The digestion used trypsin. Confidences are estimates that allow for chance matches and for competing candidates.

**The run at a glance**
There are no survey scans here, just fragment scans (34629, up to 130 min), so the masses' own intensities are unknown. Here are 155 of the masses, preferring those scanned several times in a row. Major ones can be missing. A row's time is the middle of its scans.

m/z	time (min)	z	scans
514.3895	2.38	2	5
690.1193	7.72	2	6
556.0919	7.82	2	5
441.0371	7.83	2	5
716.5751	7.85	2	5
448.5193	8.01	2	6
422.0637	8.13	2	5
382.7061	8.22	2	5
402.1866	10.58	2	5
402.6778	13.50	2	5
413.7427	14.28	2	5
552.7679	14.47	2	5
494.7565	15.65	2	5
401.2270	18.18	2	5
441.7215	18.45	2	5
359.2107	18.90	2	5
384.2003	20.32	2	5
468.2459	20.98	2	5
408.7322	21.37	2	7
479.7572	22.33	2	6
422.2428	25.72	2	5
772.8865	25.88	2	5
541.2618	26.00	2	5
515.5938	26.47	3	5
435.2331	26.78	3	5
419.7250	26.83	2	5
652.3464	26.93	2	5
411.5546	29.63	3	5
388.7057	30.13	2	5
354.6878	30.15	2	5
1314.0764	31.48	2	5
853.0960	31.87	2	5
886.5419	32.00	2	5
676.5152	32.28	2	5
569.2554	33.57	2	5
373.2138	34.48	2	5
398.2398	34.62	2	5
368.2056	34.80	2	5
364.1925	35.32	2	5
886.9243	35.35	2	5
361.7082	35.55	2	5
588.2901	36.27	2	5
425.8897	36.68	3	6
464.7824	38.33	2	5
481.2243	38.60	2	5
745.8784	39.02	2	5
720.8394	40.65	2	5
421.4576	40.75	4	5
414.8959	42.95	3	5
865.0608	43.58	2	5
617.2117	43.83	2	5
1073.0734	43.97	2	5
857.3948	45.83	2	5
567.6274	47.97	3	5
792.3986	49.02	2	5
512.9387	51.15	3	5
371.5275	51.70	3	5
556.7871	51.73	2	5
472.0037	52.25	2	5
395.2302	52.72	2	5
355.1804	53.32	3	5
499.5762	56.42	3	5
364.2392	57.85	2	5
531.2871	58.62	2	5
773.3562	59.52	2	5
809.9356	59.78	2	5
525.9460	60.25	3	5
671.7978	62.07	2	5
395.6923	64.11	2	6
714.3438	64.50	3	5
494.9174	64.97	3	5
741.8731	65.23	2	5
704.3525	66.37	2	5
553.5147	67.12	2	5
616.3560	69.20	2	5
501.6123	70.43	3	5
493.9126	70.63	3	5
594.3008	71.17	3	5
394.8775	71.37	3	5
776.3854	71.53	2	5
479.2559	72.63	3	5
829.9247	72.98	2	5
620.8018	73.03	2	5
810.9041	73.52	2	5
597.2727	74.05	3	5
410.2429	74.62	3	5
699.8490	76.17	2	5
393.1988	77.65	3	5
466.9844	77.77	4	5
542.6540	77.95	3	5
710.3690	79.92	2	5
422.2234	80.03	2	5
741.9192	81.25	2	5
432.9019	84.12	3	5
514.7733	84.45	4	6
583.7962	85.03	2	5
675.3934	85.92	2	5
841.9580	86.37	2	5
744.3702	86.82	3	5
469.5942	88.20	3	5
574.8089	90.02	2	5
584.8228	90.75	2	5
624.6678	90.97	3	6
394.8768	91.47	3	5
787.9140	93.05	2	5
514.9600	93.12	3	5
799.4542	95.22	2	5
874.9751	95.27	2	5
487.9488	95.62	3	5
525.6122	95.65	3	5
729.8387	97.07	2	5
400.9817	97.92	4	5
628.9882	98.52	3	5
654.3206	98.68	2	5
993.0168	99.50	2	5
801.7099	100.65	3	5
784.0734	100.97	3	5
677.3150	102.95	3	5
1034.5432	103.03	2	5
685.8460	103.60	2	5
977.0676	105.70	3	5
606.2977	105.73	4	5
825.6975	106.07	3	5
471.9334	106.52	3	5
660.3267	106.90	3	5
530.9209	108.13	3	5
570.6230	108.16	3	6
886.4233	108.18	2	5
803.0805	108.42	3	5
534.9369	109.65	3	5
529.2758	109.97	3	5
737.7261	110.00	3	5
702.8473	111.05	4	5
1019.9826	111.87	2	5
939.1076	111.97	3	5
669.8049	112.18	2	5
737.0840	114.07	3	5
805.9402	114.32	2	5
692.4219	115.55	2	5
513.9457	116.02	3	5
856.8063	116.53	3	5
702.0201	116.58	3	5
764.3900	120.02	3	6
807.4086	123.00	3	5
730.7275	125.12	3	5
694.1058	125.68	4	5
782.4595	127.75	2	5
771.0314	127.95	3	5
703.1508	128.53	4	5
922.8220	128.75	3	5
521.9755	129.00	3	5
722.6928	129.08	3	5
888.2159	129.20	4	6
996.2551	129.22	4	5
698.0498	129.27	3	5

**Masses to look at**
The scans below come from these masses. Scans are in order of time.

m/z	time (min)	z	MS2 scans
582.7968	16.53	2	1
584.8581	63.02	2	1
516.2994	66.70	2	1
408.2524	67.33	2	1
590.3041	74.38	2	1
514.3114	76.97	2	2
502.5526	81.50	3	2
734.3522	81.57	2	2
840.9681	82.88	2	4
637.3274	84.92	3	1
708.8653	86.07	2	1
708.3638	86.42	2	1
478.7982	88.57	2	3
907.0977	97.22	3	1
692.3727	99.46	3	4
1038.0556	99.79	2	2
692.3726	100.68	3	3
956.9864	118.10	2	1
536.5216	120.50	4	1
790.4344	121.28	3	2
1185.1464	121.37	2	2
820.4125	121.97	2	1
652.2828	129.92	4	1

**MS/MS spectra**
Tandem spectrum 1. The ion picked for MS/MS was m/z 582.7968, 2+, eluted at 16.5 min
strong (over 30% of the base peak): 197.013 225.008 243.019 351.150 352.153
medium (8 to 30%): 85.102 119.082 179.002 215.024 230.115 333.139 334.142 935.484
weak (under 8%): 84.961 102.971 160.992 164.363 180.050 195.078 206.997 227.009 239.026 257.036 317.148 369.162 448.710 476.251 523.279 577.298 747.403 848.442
Assignments: 230.12: b2+; 317.15: b3+; 476.25: y5+; 577.30: y6+; 747.40: y8+; 935.48: y10+
Proposed sequence: TQSTGITSQGGK
Confidence: high
Also possible: none close

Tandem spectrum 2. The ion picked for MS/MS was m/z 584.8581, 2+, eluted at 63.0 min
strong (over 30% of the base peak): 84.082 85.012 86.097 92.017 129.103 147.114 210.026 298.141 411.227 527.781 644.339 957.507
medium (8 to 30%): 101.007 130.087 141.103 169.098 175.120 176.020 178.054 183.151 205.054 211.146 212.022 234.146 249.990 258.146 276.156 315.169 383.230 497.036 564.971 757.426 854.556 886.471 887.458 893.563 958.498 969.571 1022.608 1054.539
Assignments: 84.08: Imm-K-NH3; 86.10: Imm-L/I; 129.10: y1-H2O+; 130.09: y1-NH3+; 147.11: y1+; 258.15: y2-H2O+; 276.16: y2+; 298.14: b3-NH3+; 315.17: b3+; 411.23: b4-NH3+; 854.56: y7+; 893.56: b8+; 969.57: y8+; 1022.61: b9+
Proposed sequence: AKDLRPIVEK
Confidence: high
Also possible: none close
Looks chimeric with: IPAELPEAATR, charge 2, m/z 584.32; its peaks: 175.12: y1+; 211.15: b2+; 644.34: y6+; 757.43: y7+; 886.47: y8+; 957.51: y9+

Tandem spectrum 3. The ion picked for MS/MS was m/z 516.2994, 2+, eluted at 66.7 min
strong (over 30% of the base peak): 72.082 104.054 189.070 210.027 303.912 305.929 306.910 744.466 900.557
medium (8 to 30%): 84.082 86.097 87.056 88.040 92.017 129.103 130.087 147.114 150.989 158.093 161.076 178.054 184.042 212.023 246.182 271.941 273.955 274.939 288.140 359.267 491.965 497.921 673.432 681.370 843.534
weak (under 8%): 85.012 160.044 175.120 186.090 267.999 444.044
Assignments: 72.08: Imm-V; 84.08: Imm-K-NH3; 86.10: Imm-L/I; 87.06: Imm-N; 104.05: Imm-M; 129.10: y1-H2O+; 130.09: y1-NH3+; 147.11: y1+; 158.09: int(AN-CO); 161.08: a2+; 186.09: int(AN); 189.07: b2+; 246.18: y2+; 288.14: b3+; 359.27: y3+; 673.43: y6+; 744.47: y7+; 843.53: y8+; 900.56: y9+
Proposed sequence: MGVANSILVK
Confidence: high
Also possible: MGVANSLLVK [very low]

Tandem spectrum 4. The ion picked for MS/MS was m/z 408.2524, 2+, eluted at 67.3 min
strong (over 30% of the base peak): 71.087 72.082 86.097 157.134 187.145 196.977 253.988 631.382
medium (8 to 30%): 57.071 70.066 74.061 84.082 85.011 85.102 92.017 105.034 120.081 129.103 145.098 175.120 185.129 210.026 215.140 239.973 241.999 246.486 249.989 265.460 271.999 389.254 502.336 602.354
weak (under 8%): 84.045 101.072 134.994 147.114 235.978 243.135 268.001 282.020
Assignments: 74.06: Imm-T; 84.05: Imm-E-H2O; 86.10: Imm-L/I; 157.13: a2+; 175.12: y1+; 185.13: b2+; 389.25: y3+; 502.34: y4+; 631.38: y5+
Proposed sequence: AIEITLR
Confidence: moderate
Also possible: none close

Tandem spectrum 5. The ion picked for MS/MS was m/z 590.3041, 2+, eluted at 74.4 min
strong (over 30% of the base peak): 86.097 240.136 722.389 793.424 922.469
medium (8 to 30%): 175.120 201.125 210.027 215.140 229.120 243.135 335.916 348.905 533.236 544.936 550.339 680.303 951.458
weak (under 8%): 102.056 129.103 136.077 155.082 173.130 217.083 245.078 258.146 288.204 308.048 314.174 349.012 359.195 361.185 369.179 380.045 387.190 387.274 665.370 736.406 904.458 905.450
Assignments: 86.10: Imm-L/I; 102.06: Imm-E; 136.08: Imm-Y; 173.13: int(SL-CO); 175.12: y1+; 201.13: int(SL); 215.14: int(LE-CO); 240.14: b3-H2O+; 243.14: int(LE); 258.15: b3+; 288.20: y2+; 314.17: int(LEA); 359.20: a4+; 369.18: b4-H2O+; 387.19: b4+; 387.27: y3+; 550.34: y4+; 665.37: y5+; 722.39: y6+; 793.42: y7+; 904.46: y8-H2O+; 905.45: y8-NH3+; 922.47: y8+
Proposed sequence: GSLEAGDYVIR
Confidence: very high
Also possible: none close

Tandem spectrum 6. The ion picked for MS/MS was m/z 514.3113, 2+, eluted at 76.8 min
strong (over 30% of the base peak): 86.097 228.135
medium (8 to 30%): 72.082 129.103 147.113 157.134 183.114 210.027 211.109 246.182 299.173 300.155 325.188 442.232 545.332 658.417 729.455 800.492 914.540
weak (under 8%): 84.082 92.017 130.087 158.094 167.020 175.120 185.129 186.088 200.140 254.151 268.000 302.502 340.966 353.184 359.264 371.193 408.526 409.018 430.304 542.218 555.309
Assignments: 72.08: Imm-V; 84.08: Imm-K-NH3; 86.10: Imm-L/I; 129.10: y1-H2O+; 130.09: y1-NH3+; 147.11: y1+; 157.13: int(AI-CO); 158.09: int(NA-CO); 185.13: int(AI); 186.09: int(NA); 200.14: a2+; 211.11: b2-NH3+; 228.14: b2+; 246.18: y2+; 299.17: b3+; 300.16: int(AID); 353.18: b4-NH3+; 359.26: y3+; 371.19: int(AAID); 430.30: y4+; 545.33: y5+; 658.42: y6+; 729.46: y7+; 800.49: y8+; 914.54: y9+
Proposed sequence: LNAAIDAIVK
Confidence: very high
Also possible: none close

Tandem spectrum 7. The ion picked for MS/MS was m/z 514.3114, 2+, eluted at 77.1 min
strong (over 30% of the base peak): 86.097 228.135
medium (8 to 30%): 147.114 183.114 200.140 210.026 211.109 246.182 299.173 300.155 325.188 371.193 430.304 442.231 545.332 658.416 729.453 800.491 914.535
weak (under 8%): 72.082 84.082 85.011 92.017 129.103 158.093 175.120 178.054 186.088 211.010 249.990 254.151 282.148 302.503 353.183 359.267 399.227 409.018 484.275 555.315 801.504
Same precursor as scan 6 and at about the same time. Recurring here: scan 6's y2+, y3+, y4+, y5+, y6+, y7+, y8+ and y9+.
Assignments: 72.08: Imm-V; 84.08: Imm-K-NH3; 86.10: Imm-L/I; 129.10: y1-H2O+; 147.11: y1+; 158.09: int(NA-CO); 186.09: int(NA); 200.14: a2+; 211.11: b2-NH3+; 228.14: b2+; 246.18: y2+; 282.15: b3-NH3+; 299.17: b3+; 300.16: int(AID); 353.18: b4-NH3+; 359.27: y3+; 371.19: int(AAID); 399.23: int(DAIV); 430.30: y4+; 545.33: y5+; 658.42: y6+; 729.45: y7+; 800.49: y8+; 914.54: y9+
Proposed sequence: LNAAIDAIVK
Confidence: very high
Also possible: none close

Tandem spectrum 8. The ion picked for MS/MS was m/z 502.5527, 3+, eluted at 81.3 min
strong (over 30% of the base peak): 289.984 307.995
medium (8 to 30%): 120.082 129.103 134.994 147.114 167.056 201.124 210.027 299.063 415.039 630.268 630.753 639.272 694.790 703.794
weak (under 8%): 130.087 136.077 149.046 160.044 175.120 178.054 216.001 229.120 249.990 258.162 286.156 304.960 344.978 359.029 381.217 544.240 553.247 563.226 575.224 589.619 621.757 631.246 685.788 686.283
Assignments: 120.08: Imm-F; 129.10: y1-H2O+; 130.09: y1-NH3+; 147.11: y1+; 201.12: a2+; 229.12: b2+; 381.22: y3+; 544.24: y10-H2O++; 553.25: y10++; 630.27: y12-H2O++; 639.27: y12++; 694.79: y13-H2O++; 703.79: y13++
Proposed sequence: VEGDSINIGSDSFK with a calcium ion in place of two protons (+37.947 Da); the site is not settled
Confidence: low
Also possible: none close

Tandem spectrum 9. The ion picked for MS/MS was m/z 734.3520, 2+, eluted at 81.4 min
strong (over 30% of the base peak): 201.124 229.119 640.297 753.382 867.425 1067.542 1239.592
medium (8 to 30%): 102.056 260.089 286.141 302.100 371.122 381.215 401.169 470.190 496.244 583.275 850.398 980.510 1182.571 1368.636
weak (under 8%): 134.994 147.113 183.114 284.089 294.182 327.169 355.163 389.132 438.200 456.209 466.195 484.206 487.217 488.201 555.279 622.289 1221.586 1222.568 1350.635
Assignments: 102.06: Imm-E; 147.11: y1+; 201.12: a2+; 229.12: b2+; 260.09: int(GDS); 284.09: int(EGD-H2O); 286.14: b3+; 294.18: y2+; 302.10: int(EGD); 381.22: y3+; 389.13: int(EGDS); 401.17: b4+; 470.19: b5-H2O+; 488.20: b5+; 496.24: y4+; 583.28: y5+; 622.29: y6-H2O+; 640.30: y6+; 753.38: y7+; 850.40: y8-NH3+; 867.43: y8+; 980.51: y9+; 1067.54: y10+; 1182.57: y11+; 1221.59: y12-H2O+; 1222.57: y12-NH3+; 1239.59: y12+; 1350.64: y13-H2O+; 1368.64: y13+
Proposed sequence: VEGDSINIGSDSFK
Confidence: very high
Also possible: none close

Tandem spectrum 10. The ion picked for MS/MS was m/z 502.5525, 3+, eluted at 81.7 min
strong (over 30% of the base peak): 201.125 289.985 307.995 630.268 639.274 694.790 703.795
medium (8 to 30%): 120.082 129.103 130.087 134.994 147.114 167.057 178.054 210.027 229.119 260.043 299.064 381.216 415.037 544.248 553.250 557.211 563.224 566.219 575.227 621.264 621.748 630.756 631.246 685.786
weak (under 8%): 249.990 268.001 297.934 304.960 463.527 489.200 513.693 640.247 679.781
Assignments: 120.08: Imm-F; 129.10: y1-H2O+; 130.09: y1-NH3+; 147.11: y1+; 201.13: a2+; 229.12: b2+; 381.22: y3+; 544.25: y10-H2O++; 553.25: y10++; 630.27: y12-H2O++; 630.76: y12-NH3++; 639.27: y12++; 694.79: y13-H2O++; 703.80: y13++
Proposed sequence: VEGDSINIGSDSFK and a calcium ion in place of two protons (+37.947 Da), position not fixed by the fragments
Confidence: low
Also possible: none close

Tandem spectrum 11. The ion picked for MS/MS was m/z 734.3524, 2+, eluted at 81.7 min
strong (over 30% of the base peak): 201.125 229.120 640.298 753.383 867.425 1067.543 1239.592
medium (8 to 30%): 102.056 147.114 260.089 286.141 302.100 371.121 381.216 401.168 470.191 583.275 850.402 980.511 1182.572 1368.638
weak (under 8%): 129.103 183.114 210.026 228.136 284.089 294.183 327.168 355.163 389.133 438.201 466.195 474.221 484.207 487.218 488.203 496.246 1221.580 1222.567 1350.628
The same precursor as scan 9 and at about the same time. Shared peaks include that scan's y6+, y7+, y8+, y9+, y10+, y11+, y12+ and y13+.
Assignments: 102.06: Imm-E; 129.10: y1-H2O+; 147.11: y1+; 201.13: a2+; 228.14: int(IN); 229.12: b2+; 260.09: int(GDS); 284.09: int(EGD-H2O); 286.14: b3+; 294.18: y2+; 302.10: int(EGD); 381.22: y3+; 389.13: int(EGDS); 401.17: b4+; 470.19: b5-H2O+; 488.20: b5+; 496.25: y4+; 583.28: y5+; 640.30: y6+; 753.38: y7+; 850.40: y8-NH3+; 867.43: y8+; 980.51: y9+; 1067.54: y10+; 1182.57: y11+; 1221.58: y12-H2O+; 1222.57: y12-NH3+; 1239.59: y12+; 1350.63: y13-H2O+; 1368.64: y13+
Proposed sequence: VEGDSINIGSDSFK
Confidence: very high
Also possible: none close

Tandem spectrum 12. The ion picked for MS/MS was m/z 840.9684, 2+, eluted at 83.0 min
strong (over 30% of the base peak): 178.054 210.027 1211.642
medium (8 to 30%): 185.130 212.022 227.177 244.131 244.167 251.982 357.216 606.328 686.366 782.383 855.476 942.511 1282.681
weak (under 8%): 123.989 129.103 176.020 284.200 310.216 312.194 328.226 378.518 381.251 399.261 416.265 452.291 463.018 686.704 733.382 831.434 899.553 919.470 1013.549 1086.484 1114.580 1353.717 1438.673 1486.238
Assignments: 227.18: b2+; 244.13: int(TAA); 310.22: b3-H2O+; 328.23: b3+; 357.22: int(LTAA); 381.25: b4-H2O+; 399.26: b4+; 416.27: y4+; 452.29: b5-H2O+; 606.33: y12++; 855.48: y8+; 942.51: y9+; 1013.55: y10+; 1114.58: y11+; 1211.64: y12+; 1282.68: y13+; 1353.72: y14+
Proposed sequence: LLTAAPTASPNLDAVAR
Confidence: very high
Also possible: none close

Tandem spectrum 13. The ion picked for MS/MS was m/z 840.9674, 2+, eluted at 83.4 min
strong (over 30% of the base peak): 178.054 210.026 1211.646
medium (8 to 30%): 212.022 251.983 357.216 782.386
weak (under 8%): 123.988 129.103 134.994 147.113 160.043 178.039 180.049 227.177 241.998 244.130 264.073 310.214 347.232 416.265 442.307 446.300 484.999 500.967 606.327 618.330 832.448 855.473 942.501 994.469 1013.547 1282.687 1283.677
Same precursor as scan 12 and at about the same time. Shared peaks include that scan's b2+, y4+, y8+, y9+, y10+, y12+, y12++ and y13+.
Assignments: 227.18: b2+; 244.13: int(TAA); 310.21: b3-H2O+; 357.22: int(LTAA); 416.27: y4+; 606.33: y12++; 855.47: y8+; 942.50: y9+; 1013.55: y10+; 1211.65: y12+; 1282.69: y13+
Proposed sequence: LLTAAPTASPNLDAVAR
Confidence: high
Also possible: none close

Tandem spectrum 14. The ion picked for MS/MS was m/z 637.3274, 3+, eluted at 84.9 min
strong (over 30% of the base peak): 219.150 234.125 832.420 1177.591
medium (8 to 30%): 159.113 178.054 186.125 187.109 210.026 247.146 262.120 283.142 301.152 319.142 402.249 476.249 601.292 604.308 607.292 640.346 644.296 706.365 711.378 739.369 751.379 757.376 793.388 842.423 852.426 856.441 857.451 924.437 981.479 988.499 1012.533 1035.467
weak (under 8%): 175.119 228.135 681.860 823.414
Assignments: 159.11: int(VS-CO); 175.12: y1+; 186.13: int(GK); 187.11: int(VS); 219.15: a2+; 228.14: int(VQ); 247.15: b2+; 301.15: int(DGK); 402.25: y3+; 604.31: y5+; 681.86: y12++; 739.37: y13++; 751.38: y6+; 823.41: y15-H2O++; 832.42: y15++; 852.43: y7+; 981.48: y8+; 1177.59: y10+
Proposed sequence: FVSVDGKPVETFSDVQR
Confidence: very high
Also possible: none close
Looks chimeric with: GVKEDDIVQMSVMNTNK, charge 3, m/z 636.65; its peaks: 476.25: y4+; 607.29: y5+; 644.30: b6+; 757.38: b7+; 793.39: y7+; 856.44: b8+; 924.44: y8+

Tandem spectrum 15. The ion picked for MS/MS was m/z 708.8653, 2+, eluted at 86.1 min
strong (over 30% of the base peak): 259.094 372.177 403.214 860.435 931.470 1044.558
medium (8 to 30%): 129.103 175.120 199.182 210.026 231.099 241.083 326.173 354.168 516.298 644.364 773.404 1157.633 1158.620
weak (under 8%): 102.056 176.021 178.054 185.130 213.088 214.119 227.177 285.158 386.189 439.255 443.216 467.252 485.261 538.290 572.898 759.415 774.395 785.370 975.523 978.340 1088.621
Assignments: 102.06: a1+; 175.12: y1+; 185.13: int(LA); 199.18: int(IL-CO); 227.18: int(IL); 231.10: a2+; 241.08: b2-H2O+; 259.09: b2+; 354.17: b3-H2O+; 372.18: b3+; 386.19: y3-NH3+; 403.21: y3+; 467.25: b4-H2O+; 485.26: b4+; 516.30: y4+; 538.29: b5-H2O+; 644.36: y5+; 773.40: y6+; 860.44: y7+; 931.47: y8+; 1044.56: y9+; 1157.63: y10+
Proposed sequence: EEILASEQLPMR selected as M+1
Confidence: very high
Also possible: none close

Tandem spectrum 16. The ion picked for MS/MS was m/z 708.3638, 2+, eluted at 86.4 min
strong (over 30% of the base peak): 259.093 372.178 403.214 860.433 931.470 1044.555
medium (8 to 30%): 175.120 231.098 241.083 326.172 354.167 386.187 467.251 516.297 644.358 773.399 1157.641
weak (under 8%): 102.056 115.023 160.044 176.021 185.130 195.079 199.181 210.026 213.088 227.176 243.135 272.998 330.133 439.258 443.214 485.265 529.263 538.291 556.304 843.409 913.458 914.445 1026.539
Assignments: 102.06: a1+; 175.12: y1+; 185.13: int(LA); 199.18: int(IL-CO); 227.18: int(IL); 231.10: a2+; 241.08: b2-H2O+; 243.14: int(EI); 259.09: b2+; 354.17: b3-H2O+; 372.18: b3+; 386.19: y3-NH3+; 403.21: y3+; 467.25: b4-H2O+; 485.27: b4+; 516.30: y4+; 538.29: b5-H2O+; 556.30: b5+; 644.36: y5+; 773.40: y6+; 843.41: y7-NH3+; 860.43: y7+; 913.46: y8-H2O+; 914.45: y8-NH3+; 931.47: y8+; 1026.54: y9-H2O+; 1044.56: y9+; 1157.64: y10+
Proposed sequence: EEILASEQLPMR
Confidence: very high
Also possible: none close

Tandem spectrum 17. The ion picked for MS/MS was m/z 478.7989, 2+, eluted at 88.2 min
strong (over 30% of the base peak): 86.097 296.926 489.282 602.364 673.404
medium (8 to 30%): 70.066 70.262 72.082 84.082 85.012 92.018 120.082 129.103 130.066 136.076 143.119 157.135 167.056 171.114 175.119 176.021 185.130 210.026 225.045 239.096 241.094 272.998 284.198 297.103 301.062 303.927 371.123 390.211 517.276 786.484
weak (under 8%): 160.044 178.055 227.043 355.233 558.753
Assignments: 72.08: Imm-V; 86.10: Imm-L/I; 143.12: a2+; 157.14: int(LA-CO); 171.11: b2+; 175.12: y1+; 185.13: int(LA); 284.20: b3+; 355.23: b4+; 390.21: y3+; 489.28: y4+; 602.36: y5+; 673.40: y6+; 786.48: y7+
Proposed sequence: GLLALVSQR
Confidence: very high
Also possible: none close

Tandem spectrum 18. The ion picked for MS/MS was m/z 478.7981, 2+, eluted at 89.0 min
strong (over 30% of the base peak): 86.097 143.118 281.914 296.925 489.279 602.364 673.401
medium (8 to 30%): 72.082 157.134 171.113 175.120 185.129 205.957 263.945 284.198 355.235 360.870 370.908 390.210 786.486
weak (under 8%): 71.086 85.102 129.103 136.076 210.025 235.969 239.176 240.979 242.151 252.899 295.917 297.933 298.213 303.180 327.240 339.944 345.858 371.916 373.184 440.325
The same precursor as scan 17. Recurring here: scan 17's b3+, b4+, y1+, y3+, y4+, y5+, y6+ and y7+.
Assignments: 72.08: Imm-V; 86.10: Imm-L/I; 143.12: a2+; 157.13: int(LA-CO); 171.11: b2+; 175.12: y1+; 185.13: int(LA); 284.20: b3+; 298.21: int(LLA); 303.18: y2+; 327.24: a4+; 355.24: b4+; 373.18: y3-NH3+; 390.21: y3+; 489.28: y4+; 602.36: y5+; 673.40: y6+; 786.49: y7+
Proposed sequence: GLLALVSQR
Confidence: very high
Also possible: none close

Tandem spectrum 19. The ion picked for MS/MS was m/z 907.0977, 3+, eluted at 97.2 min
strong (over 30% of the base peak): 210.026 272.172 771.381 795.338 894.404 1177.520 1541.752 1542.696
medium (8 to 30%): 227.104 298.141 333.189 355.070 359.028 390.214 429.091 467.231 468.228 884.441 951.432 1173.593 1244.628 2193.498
Assignments: no assignments
Proposed sequence: unidentified

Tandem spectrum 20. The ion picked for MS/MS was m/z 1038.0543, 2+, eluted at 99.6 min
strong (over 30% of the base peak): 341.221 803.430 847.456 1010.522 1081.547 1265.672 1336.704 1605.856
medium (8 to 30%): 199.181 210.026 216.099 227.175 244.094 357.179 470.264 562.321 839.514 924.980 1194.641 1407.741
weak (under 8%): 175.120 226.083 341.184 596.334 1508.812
Assignments: 199.18: a2+; 216.10: int(NE-CO); 226.08: int(NE-H2O); 227.18: b2+; 244.09: int(NE); 341.18: int(PTAA); 341.22: b3+; 357.18: int(INE); 470.26: b4+; 562.32: y5+; 803.43: y16++; 847.46: y8+; 924.98: y18++; 1010.52: y9+; 1081.55: y10+; 1194.64: y11+; 1265.67: y12+; 1336.70: y13+; 1407.74: y14+; 1508.81: y15+; 1605.86: y16+
Proposed sequence: IINEPTAAALAYGLDKTEGK
Confidence: very high
Also possible: none close

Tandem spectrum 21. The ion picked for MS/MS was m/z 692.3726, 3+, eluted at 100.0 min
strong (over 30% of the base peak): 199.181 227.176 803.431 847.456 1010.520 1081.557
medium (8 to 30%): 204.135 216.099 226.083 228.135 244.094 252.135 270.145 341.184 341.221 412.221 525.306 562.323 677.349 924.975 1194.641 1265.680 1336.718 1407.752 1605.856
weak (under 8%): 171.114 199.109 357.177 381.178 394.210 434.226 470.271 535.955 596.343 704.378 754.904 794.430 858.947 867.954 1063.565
The same neutral mass as scan 20, in a different charge state and at about the same time. The peaks in common include that scan's y10+, y11+, y12+, y13+, y14+, y16+, y16++ and y18++.
Assignments: 171.11: int(GL); 199.11: int(PT); 199.18: a2+; 204.14: y2+; 216.10: int(NE-CO); 226.08: int(NE-H2O); 227.18: b2+; 228.14: int(IN); 244.09: int(NE); 252.14: int(PTA-H2O); 270.15: int(PTA); 341.18: int(PTAA); 341.22: b3+; 357.18: int(INE); 412.22: int(PTAAA); 434.23: y4+; 525.31: int(PTAAAL); 562.32: y5+; 677.35: y6+; 704.38: y14++; 754.90: y15++; 794.43: y16-H2O++; 803.43: y16++; 847.46: y8+; 858.95: y17-H2O++; 867.95: y17++; 924.98: y18++; 1010.52: y9+; 1081.56: y10+; 1194.64: y11+; 1265.68: y12+; 1336.72: y13+; 1407.75: y14+; 1605.86: y16+
Proposed sequence: IINEPTAAALAYGLDKTEGK
Confidence: very high
Also possible: none close

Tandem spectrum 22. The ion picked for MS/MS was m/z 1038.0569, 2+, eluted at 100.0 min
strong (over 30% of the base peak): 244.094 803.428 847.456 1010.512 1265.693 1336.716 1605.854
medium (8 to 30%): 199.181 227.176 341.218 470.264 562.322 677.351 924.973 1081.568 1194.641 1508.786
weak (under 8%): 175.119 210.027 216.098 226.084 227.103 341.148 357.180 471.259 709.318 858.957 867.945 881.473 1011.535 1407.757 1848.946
Same neutral mass as scan 21, at another charge and at about the same time. Shared peaks include scan 21's y11+, y12+, y13+, y14+, y16+, y16++, y17++ and y18++.
Assignments: 199.18: a2+; 216.10: int(NE-CO); 226.08: int(NE-H2O); 227.10: int(EP); 227.18: b2+; 244.09: int(NE); 341.15: int(NEP); 341.22: b3+; 357.18: int(INE); 470.26: b4+; 562.32: y5+; 677.35: y6+; 803.43: y16++; 847.46: y8+; 858.96: y17-H2O++; 867.95: y17++; 881.47: b9+; 924.97: y18++; 1010.51: y9+; 1081.57: y10+; 1194.64: y11+; 1265.69: y12+; 1336.72: y13+; 1407.76: y14+; 1508.79: y15+; 1605.85: y16+; 1848.95: y18+
Proposed sequence: IINEPTAAALAYGLDKTEGK
Confidence: very high
Also possible: none close

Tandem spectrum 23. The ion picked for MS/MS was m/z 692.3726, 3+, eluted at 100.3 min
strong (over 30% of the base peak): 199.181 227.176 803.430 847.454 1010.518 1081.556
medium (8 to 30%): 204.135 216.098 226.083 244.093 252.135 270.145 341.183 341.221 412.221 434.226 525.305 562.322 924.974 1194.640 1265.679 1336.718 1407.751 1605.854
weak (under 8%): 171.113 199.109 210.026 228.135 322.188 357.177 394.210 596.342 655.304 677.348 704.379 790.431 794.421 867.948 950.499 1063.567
Same precursor as scan 21 and at about the same time. Recurring here: that scan's y12+, y13+, y14+, y14++, y16+, y16++, y17++ and y18++.
Assignments: 171.11: int(GL); 199.11: int(PT); 199.18: a2+; 204.14: y2+; 216.10: int(NE-CO); 226.08: int(NE-H2O); 227.18: b2+; 228.14: int(IN); 244.09: int(NE); 252.14: int(PTA-H2O); 270.15: int(PTA); 341.18: int(PTAA); 341.22: b3+; 357.18: int(INE); 412.22: int(PTAAA); 434.23: y4+; 525.31: int(PTAAAL); 562.32: y5+; 677.35: y6+; 704.38: y14++; 790.43: y7+; 794.42: y16-H2O++; 803.43: y16++; 847.45: y8+; 867.95: y17++; 924.97: y18++; 1010.52: y9+; 1081.56: y10+; 1194.64: y11+; 1265.68: y12+; 1336.72: y13+; 1407.75: y14+; 1605.85: y16+
Proposed sequence: IINEPTAAALAYGLDKTEGK
Confidence: very high
Also possible: none close

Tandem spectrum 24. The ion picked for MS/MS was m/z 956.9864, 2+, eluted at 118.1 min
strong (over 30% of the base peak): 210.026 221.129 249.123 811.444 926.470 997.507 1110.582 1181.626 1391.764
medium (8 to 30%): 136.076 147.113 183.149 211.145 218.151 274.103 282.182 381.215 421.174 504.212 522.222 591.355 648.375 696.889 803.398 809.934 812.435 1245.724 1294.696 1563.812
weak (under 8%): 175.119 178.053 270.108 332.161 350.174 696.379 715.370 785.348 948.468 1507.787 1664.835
Assignments: 136.08: Imm-Y; 147.11: y1+; 183.15: int(PL-CO); 211.15: int(PL); 218.15: y2+; 221.13: a2+; 249.12: b2+; 270.11: int(GDP); 274.10: int(TGD); 282.18: int(PLA); 332.16: b3-H2O+; 350.17: b3+; 381.22: y3+; 421.17: int(FTGD); 504.21: b5-H2O+; 522.22: b5+; 591.36: y5+; 648.38: y6+; 696.38: y13++; 803.40: b8+; 811.44: y7+; 926.47: y8+; 948.47: p-NH3++; 997.51: y9+; 1110.58: y10+; 1181.63: y11+; 1294.70: y12+; 1391.76: y13+; 1563.81: y15+; 1664.84: y16+
Proposed sequence: TFTGDPLALADYGPLYAK
Confidence: very high
Also possible: none close

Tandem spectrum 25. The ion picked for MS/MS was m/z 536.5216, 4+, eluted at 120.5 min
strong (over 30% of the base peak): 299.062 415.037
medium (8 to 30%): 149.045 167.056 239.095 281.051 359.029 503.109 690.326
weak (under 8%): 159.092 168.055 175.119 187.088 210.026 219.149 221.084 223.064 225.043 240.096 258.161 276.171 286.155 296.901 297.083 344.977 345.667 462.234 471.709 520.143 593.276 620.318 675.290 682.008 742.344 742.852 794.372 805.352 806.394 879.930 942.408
Assignments: 159.09: Imm-W; 175.12: y1+; 258.16: a2+; 286.16: b2+; 345.67: y6++; 462.23: y4+; 471.71: y8++; 593.28: y5+; 682.01: y17+++; 690.33: y6+; 742.34: y13++; 742.85: y13++ 13C; 805.35: y7+; 806.39: y14++; 879.93: y15++; 942.41: y8+
Proposed sequence: VWVFKGEILEHDPMASER
Confidence: very high
Also possible: none close

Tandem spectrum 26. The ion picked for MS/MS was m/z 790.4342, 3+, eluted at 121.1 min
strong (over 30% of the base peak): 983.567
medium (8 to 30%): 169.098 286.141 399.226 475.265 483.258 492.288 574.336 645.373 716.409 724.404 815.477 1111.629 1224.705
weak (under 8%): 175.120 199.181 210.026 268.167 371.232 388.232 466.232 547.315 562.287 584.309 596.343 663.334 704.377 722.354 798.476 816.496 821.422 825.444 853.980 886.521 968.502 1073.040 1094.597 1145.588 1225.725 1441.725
Assignments: 169.10: int(PA); 175.12: y1+; 268.17: int(PAV); 286.14: b3+; 371.23: a4+; 388.23: y4+; 399.23: b4+; 475.27: y5+; 483.26: int(PASNL); 492.29: y11++; 547.32: y12-H2O++; 562.29: b5+; 574.34: y6+; 596.34: int(PASNLL); 645.37: y7+; 663.33: b6+; 716.41: y8+; 815.48: y9+; 853.98: y18++; 886.52: y10+; 983.57: y11+; 1094.60: y12-NH3+; 1111.63: y12+; 1145.59: b11+; 1224.71: y13+
Proposed sequence: ADVIYTPASNLLQPAVAAVSAAAR
Confidence: very high
Also possible: none close

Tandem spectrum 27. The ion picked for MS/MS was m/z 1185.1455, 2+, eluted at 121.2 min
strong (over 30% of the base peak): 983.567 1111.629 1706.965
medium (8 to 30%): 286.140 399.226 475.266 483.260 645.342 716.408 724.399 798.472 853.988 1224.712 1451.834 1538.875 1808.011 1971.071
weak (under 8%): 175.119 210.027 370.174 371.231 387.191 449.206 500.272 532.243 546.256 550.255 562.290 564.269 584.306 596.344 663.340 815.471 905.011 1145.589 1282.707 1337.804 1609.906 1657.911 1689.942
Same neutral mass as scan 26, at another charge and at about the same time. The peaks in common include scan 26's y1+, y5+, y8+, y9+, y11+, y12+, y13+ and y18++.
Assignments: 175.12: y1+; 286.14: b3+; 370.17: int(PASN); 371.23: a4+; 399.23: b4+; 475.27: y5+; 483.26: int(PASNL); 562.29: b5+; 596.34: int(PASNLL); 663.34: b6+; 716.41: y8+; 815.47: y9+; 853.99: y18++; 983.57: y11+; 1111.63: y12+; 1145.59: b11+; 1224.71: y13+; 1337.80: y14+; 1451.83: y15+; 1538.88: y16+; 1609.91: y17+; 1689.94: y18-NH3+; 1706.97: y18+; 1808.01: y19+; 1971.07: y20+
Proposed sequence: ADVIYTPASNLLQPAVAAVSAAAR
Confidence: very high
Also possible: none close

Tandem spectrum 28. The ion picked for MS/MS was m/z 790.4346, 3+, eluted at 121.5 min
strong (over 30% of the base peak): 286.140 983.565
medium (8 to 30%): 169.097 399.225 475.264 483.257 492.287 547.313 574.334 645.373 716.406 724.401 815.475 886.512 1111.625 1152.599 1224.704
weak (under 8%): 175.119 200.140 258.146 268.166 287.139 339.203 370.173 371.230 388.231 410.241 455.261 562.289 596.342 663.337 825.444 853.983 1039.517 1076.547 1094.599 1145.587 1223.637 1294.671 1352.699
Same precursor as scan 26 and at about the same time. Recurring here: that scan's y8+, y9+, y10+, y11+, y11++, y12+, y13+ and y18++.
Assignments: 169.10: int(PA); 175.12: y1+; 258.15: a3+; 268.17: int(PAV); 286.14: b3+; 339.20: int(LQP); 370.17: int(PASN); 371.23: a4+; 388.23: y4+; 399.23: b4+; 410.24: int(LQPA); 475.26: y5+; 483.26: int(PASNL); 492.29: y11++; 547.31: y12-H2O++; 562.29: b5+; 574.33: y6+; 596.34: int(PASNLL); 645.37: y7+; 663.34: b6+; 716.41: y8+; 815.48: y9+; 853.98: y18++; 886.51: y10+; 983.57: y11+; 1094.60: y12-NH3+; 1111.63: y12+; 1145.59: b11+; 1224.70: y13+
Proposed sequence: ADVIYTPASNLLQPAVAAVSAAAR
Confidence: very high
Also possible: none close
Looks chimeric with: SAQAALDFVMASIEK, charge 2, m/z 790.90; its peaks: 1039.52: y9+; 1152.60: y10+; 1223.64: y11+; 1294.67: y12+

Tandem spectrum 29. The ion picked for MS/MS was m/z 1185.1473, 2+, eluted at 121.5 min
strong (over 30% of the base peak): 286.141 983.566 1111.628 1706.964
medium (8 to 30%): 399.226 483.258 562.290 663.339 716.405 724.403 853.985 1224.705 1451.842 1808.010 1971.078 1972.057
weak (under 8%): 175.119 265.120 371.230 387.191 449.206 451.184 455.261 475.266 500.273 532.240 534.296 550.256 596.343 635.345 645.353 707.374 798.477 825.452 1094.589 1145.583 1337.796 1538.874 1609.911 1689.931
The same neutral mass as scan 26, in a different charge state and at about the same time. Recurring here: scan 26's b11+, y1+, y5+, y8+, y11+, y12+, y13+ and y18++.
Assignments: 175.12: y1+; 265.12: int(YT); 286.14: b3+; 371.23: a4+; 399.23: b4+; 475.27: y5+; 483.26: int(PASNL); 534.30: a5+; 562.29: b5+; 596.34: int(PASNLL); 635.35: a6+; 663.34: b6+; 716.41: y8+; 853.99: y18++; 983.57: y11+; 1111.63: y12+; 1145.58: b11+; 1224.71: y13+; 1337.80: y14+; 1451.84: y15+; 1538.87: y16+; 1609.91: y17+; 1689.93: y18-NH3+; 1706.96: y18+; 1808.01: y19+; 1971.08: y20+
Proposed sequence: ADVIYTPASNLLQPAVAAVSAAAR
Confidence: very high
Also possible: none close

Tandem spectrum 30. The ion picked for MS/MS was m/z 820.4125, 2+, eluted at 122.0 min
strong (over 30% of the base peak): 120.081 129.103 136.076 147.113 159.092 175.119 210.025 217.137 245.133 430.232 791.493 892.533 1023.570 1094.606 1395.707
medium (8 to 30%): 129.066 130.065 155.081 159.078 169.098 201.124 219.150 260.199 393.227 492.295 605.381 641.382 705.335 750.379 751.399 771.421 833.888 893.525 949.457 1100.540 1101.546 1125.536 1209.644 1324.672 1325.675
Assignments: 120.08: Imm-F; 175.12: y1+; 217.14: a2+; 245.13: b2+; 393.23: y3+; 492.30: y4+; 605.38: y5+; 791.49: y7+; 892.53: y8+; 1023.57: y9+; 1094.61: y10+; 1209.64: y11+; 1324.67: y12+; 1325.68: y12+ 13C; 1395.71: y13+
Proposed sequence: MLADDAMTSVLVFAR
Confidence: very high
Also possible: none close

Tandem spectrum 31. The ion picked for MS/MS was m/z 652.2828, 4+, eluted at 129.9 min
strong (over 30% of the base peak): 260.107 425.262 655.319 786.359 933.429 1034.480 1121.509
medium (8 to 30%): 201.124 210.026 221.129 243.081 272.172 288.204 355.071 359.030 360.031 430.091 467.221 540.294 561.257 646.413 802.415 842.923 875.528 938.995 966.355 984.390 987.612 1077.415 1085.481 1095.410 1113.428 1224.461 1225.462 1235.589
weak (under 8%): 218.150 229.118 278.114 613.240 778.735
Assignments: 201.12: int(IS); 243.08: b2-NH3+; 260.11: b2+; 278.11: int(YN); 288.20: y2+; 425.26: y3+; 467.22: y7++; 540.29: y4+; 561.26: y9++; 613.24: b10++; 655.32: y5+; 786.36: y6+; 933.43: y7+; 1034.48: y8+; 1121.51: y9+; 1225.46: b10+
Proposed sequence: MQEGYDHSYNFISTFMDDHLR
Confidence: very high
Also possible: none close

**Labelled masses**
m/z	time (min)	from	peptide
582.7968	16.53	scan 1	TQSTGITSQGGK
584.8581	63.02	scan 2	AKDLRPIVEK
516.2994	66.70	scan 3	MGVANSILVK
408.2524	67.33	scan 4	AIEITLR (uncertain)
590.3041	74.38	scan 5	GSLEAGDYVIR
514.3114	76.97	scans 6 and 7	LNAAIDAIVK
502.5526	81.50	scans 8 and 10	VEGDSINIGSDSFK with a calcium ion in place of two protons (+37.947 Da); the site is not settled (only a guess)
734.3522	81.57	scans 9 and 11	VEGDSINIGSDSFK
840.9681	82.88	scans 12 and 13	LLTAAPTASPNLDAVAR
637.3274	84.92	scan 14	FVSVDGKPVETFSDVQR
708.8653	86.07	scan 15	EEILASEQLPMR selected as M+1
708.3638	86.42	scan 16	EEILASEQLPMR
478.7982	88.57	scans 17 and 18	GLLALVSQR
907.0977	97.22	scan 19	unlabelled
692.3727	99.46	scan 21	IINEPTAAALAYGLDKTEGK
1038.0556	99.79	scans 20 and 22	IINEPTAAALAYGLDKTEGK
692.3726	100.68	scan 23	IINEPTAAALAYGLDKTEGK
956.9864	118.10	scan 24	TFTGDPLALADYGPLYAK
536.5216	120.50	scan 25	VWVFKGEILEHDPMASER
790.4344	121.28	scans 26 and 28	ADVIYTPASNLLQPAVAAVSAAAR
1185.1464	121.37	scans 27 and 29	ADVIYTPASNLLQPAVAAVSAAAR
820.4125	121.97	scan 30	MLADDAMTSVLVFAR
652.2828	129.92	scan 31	MQEGYDHSYNFISTFMDDHLR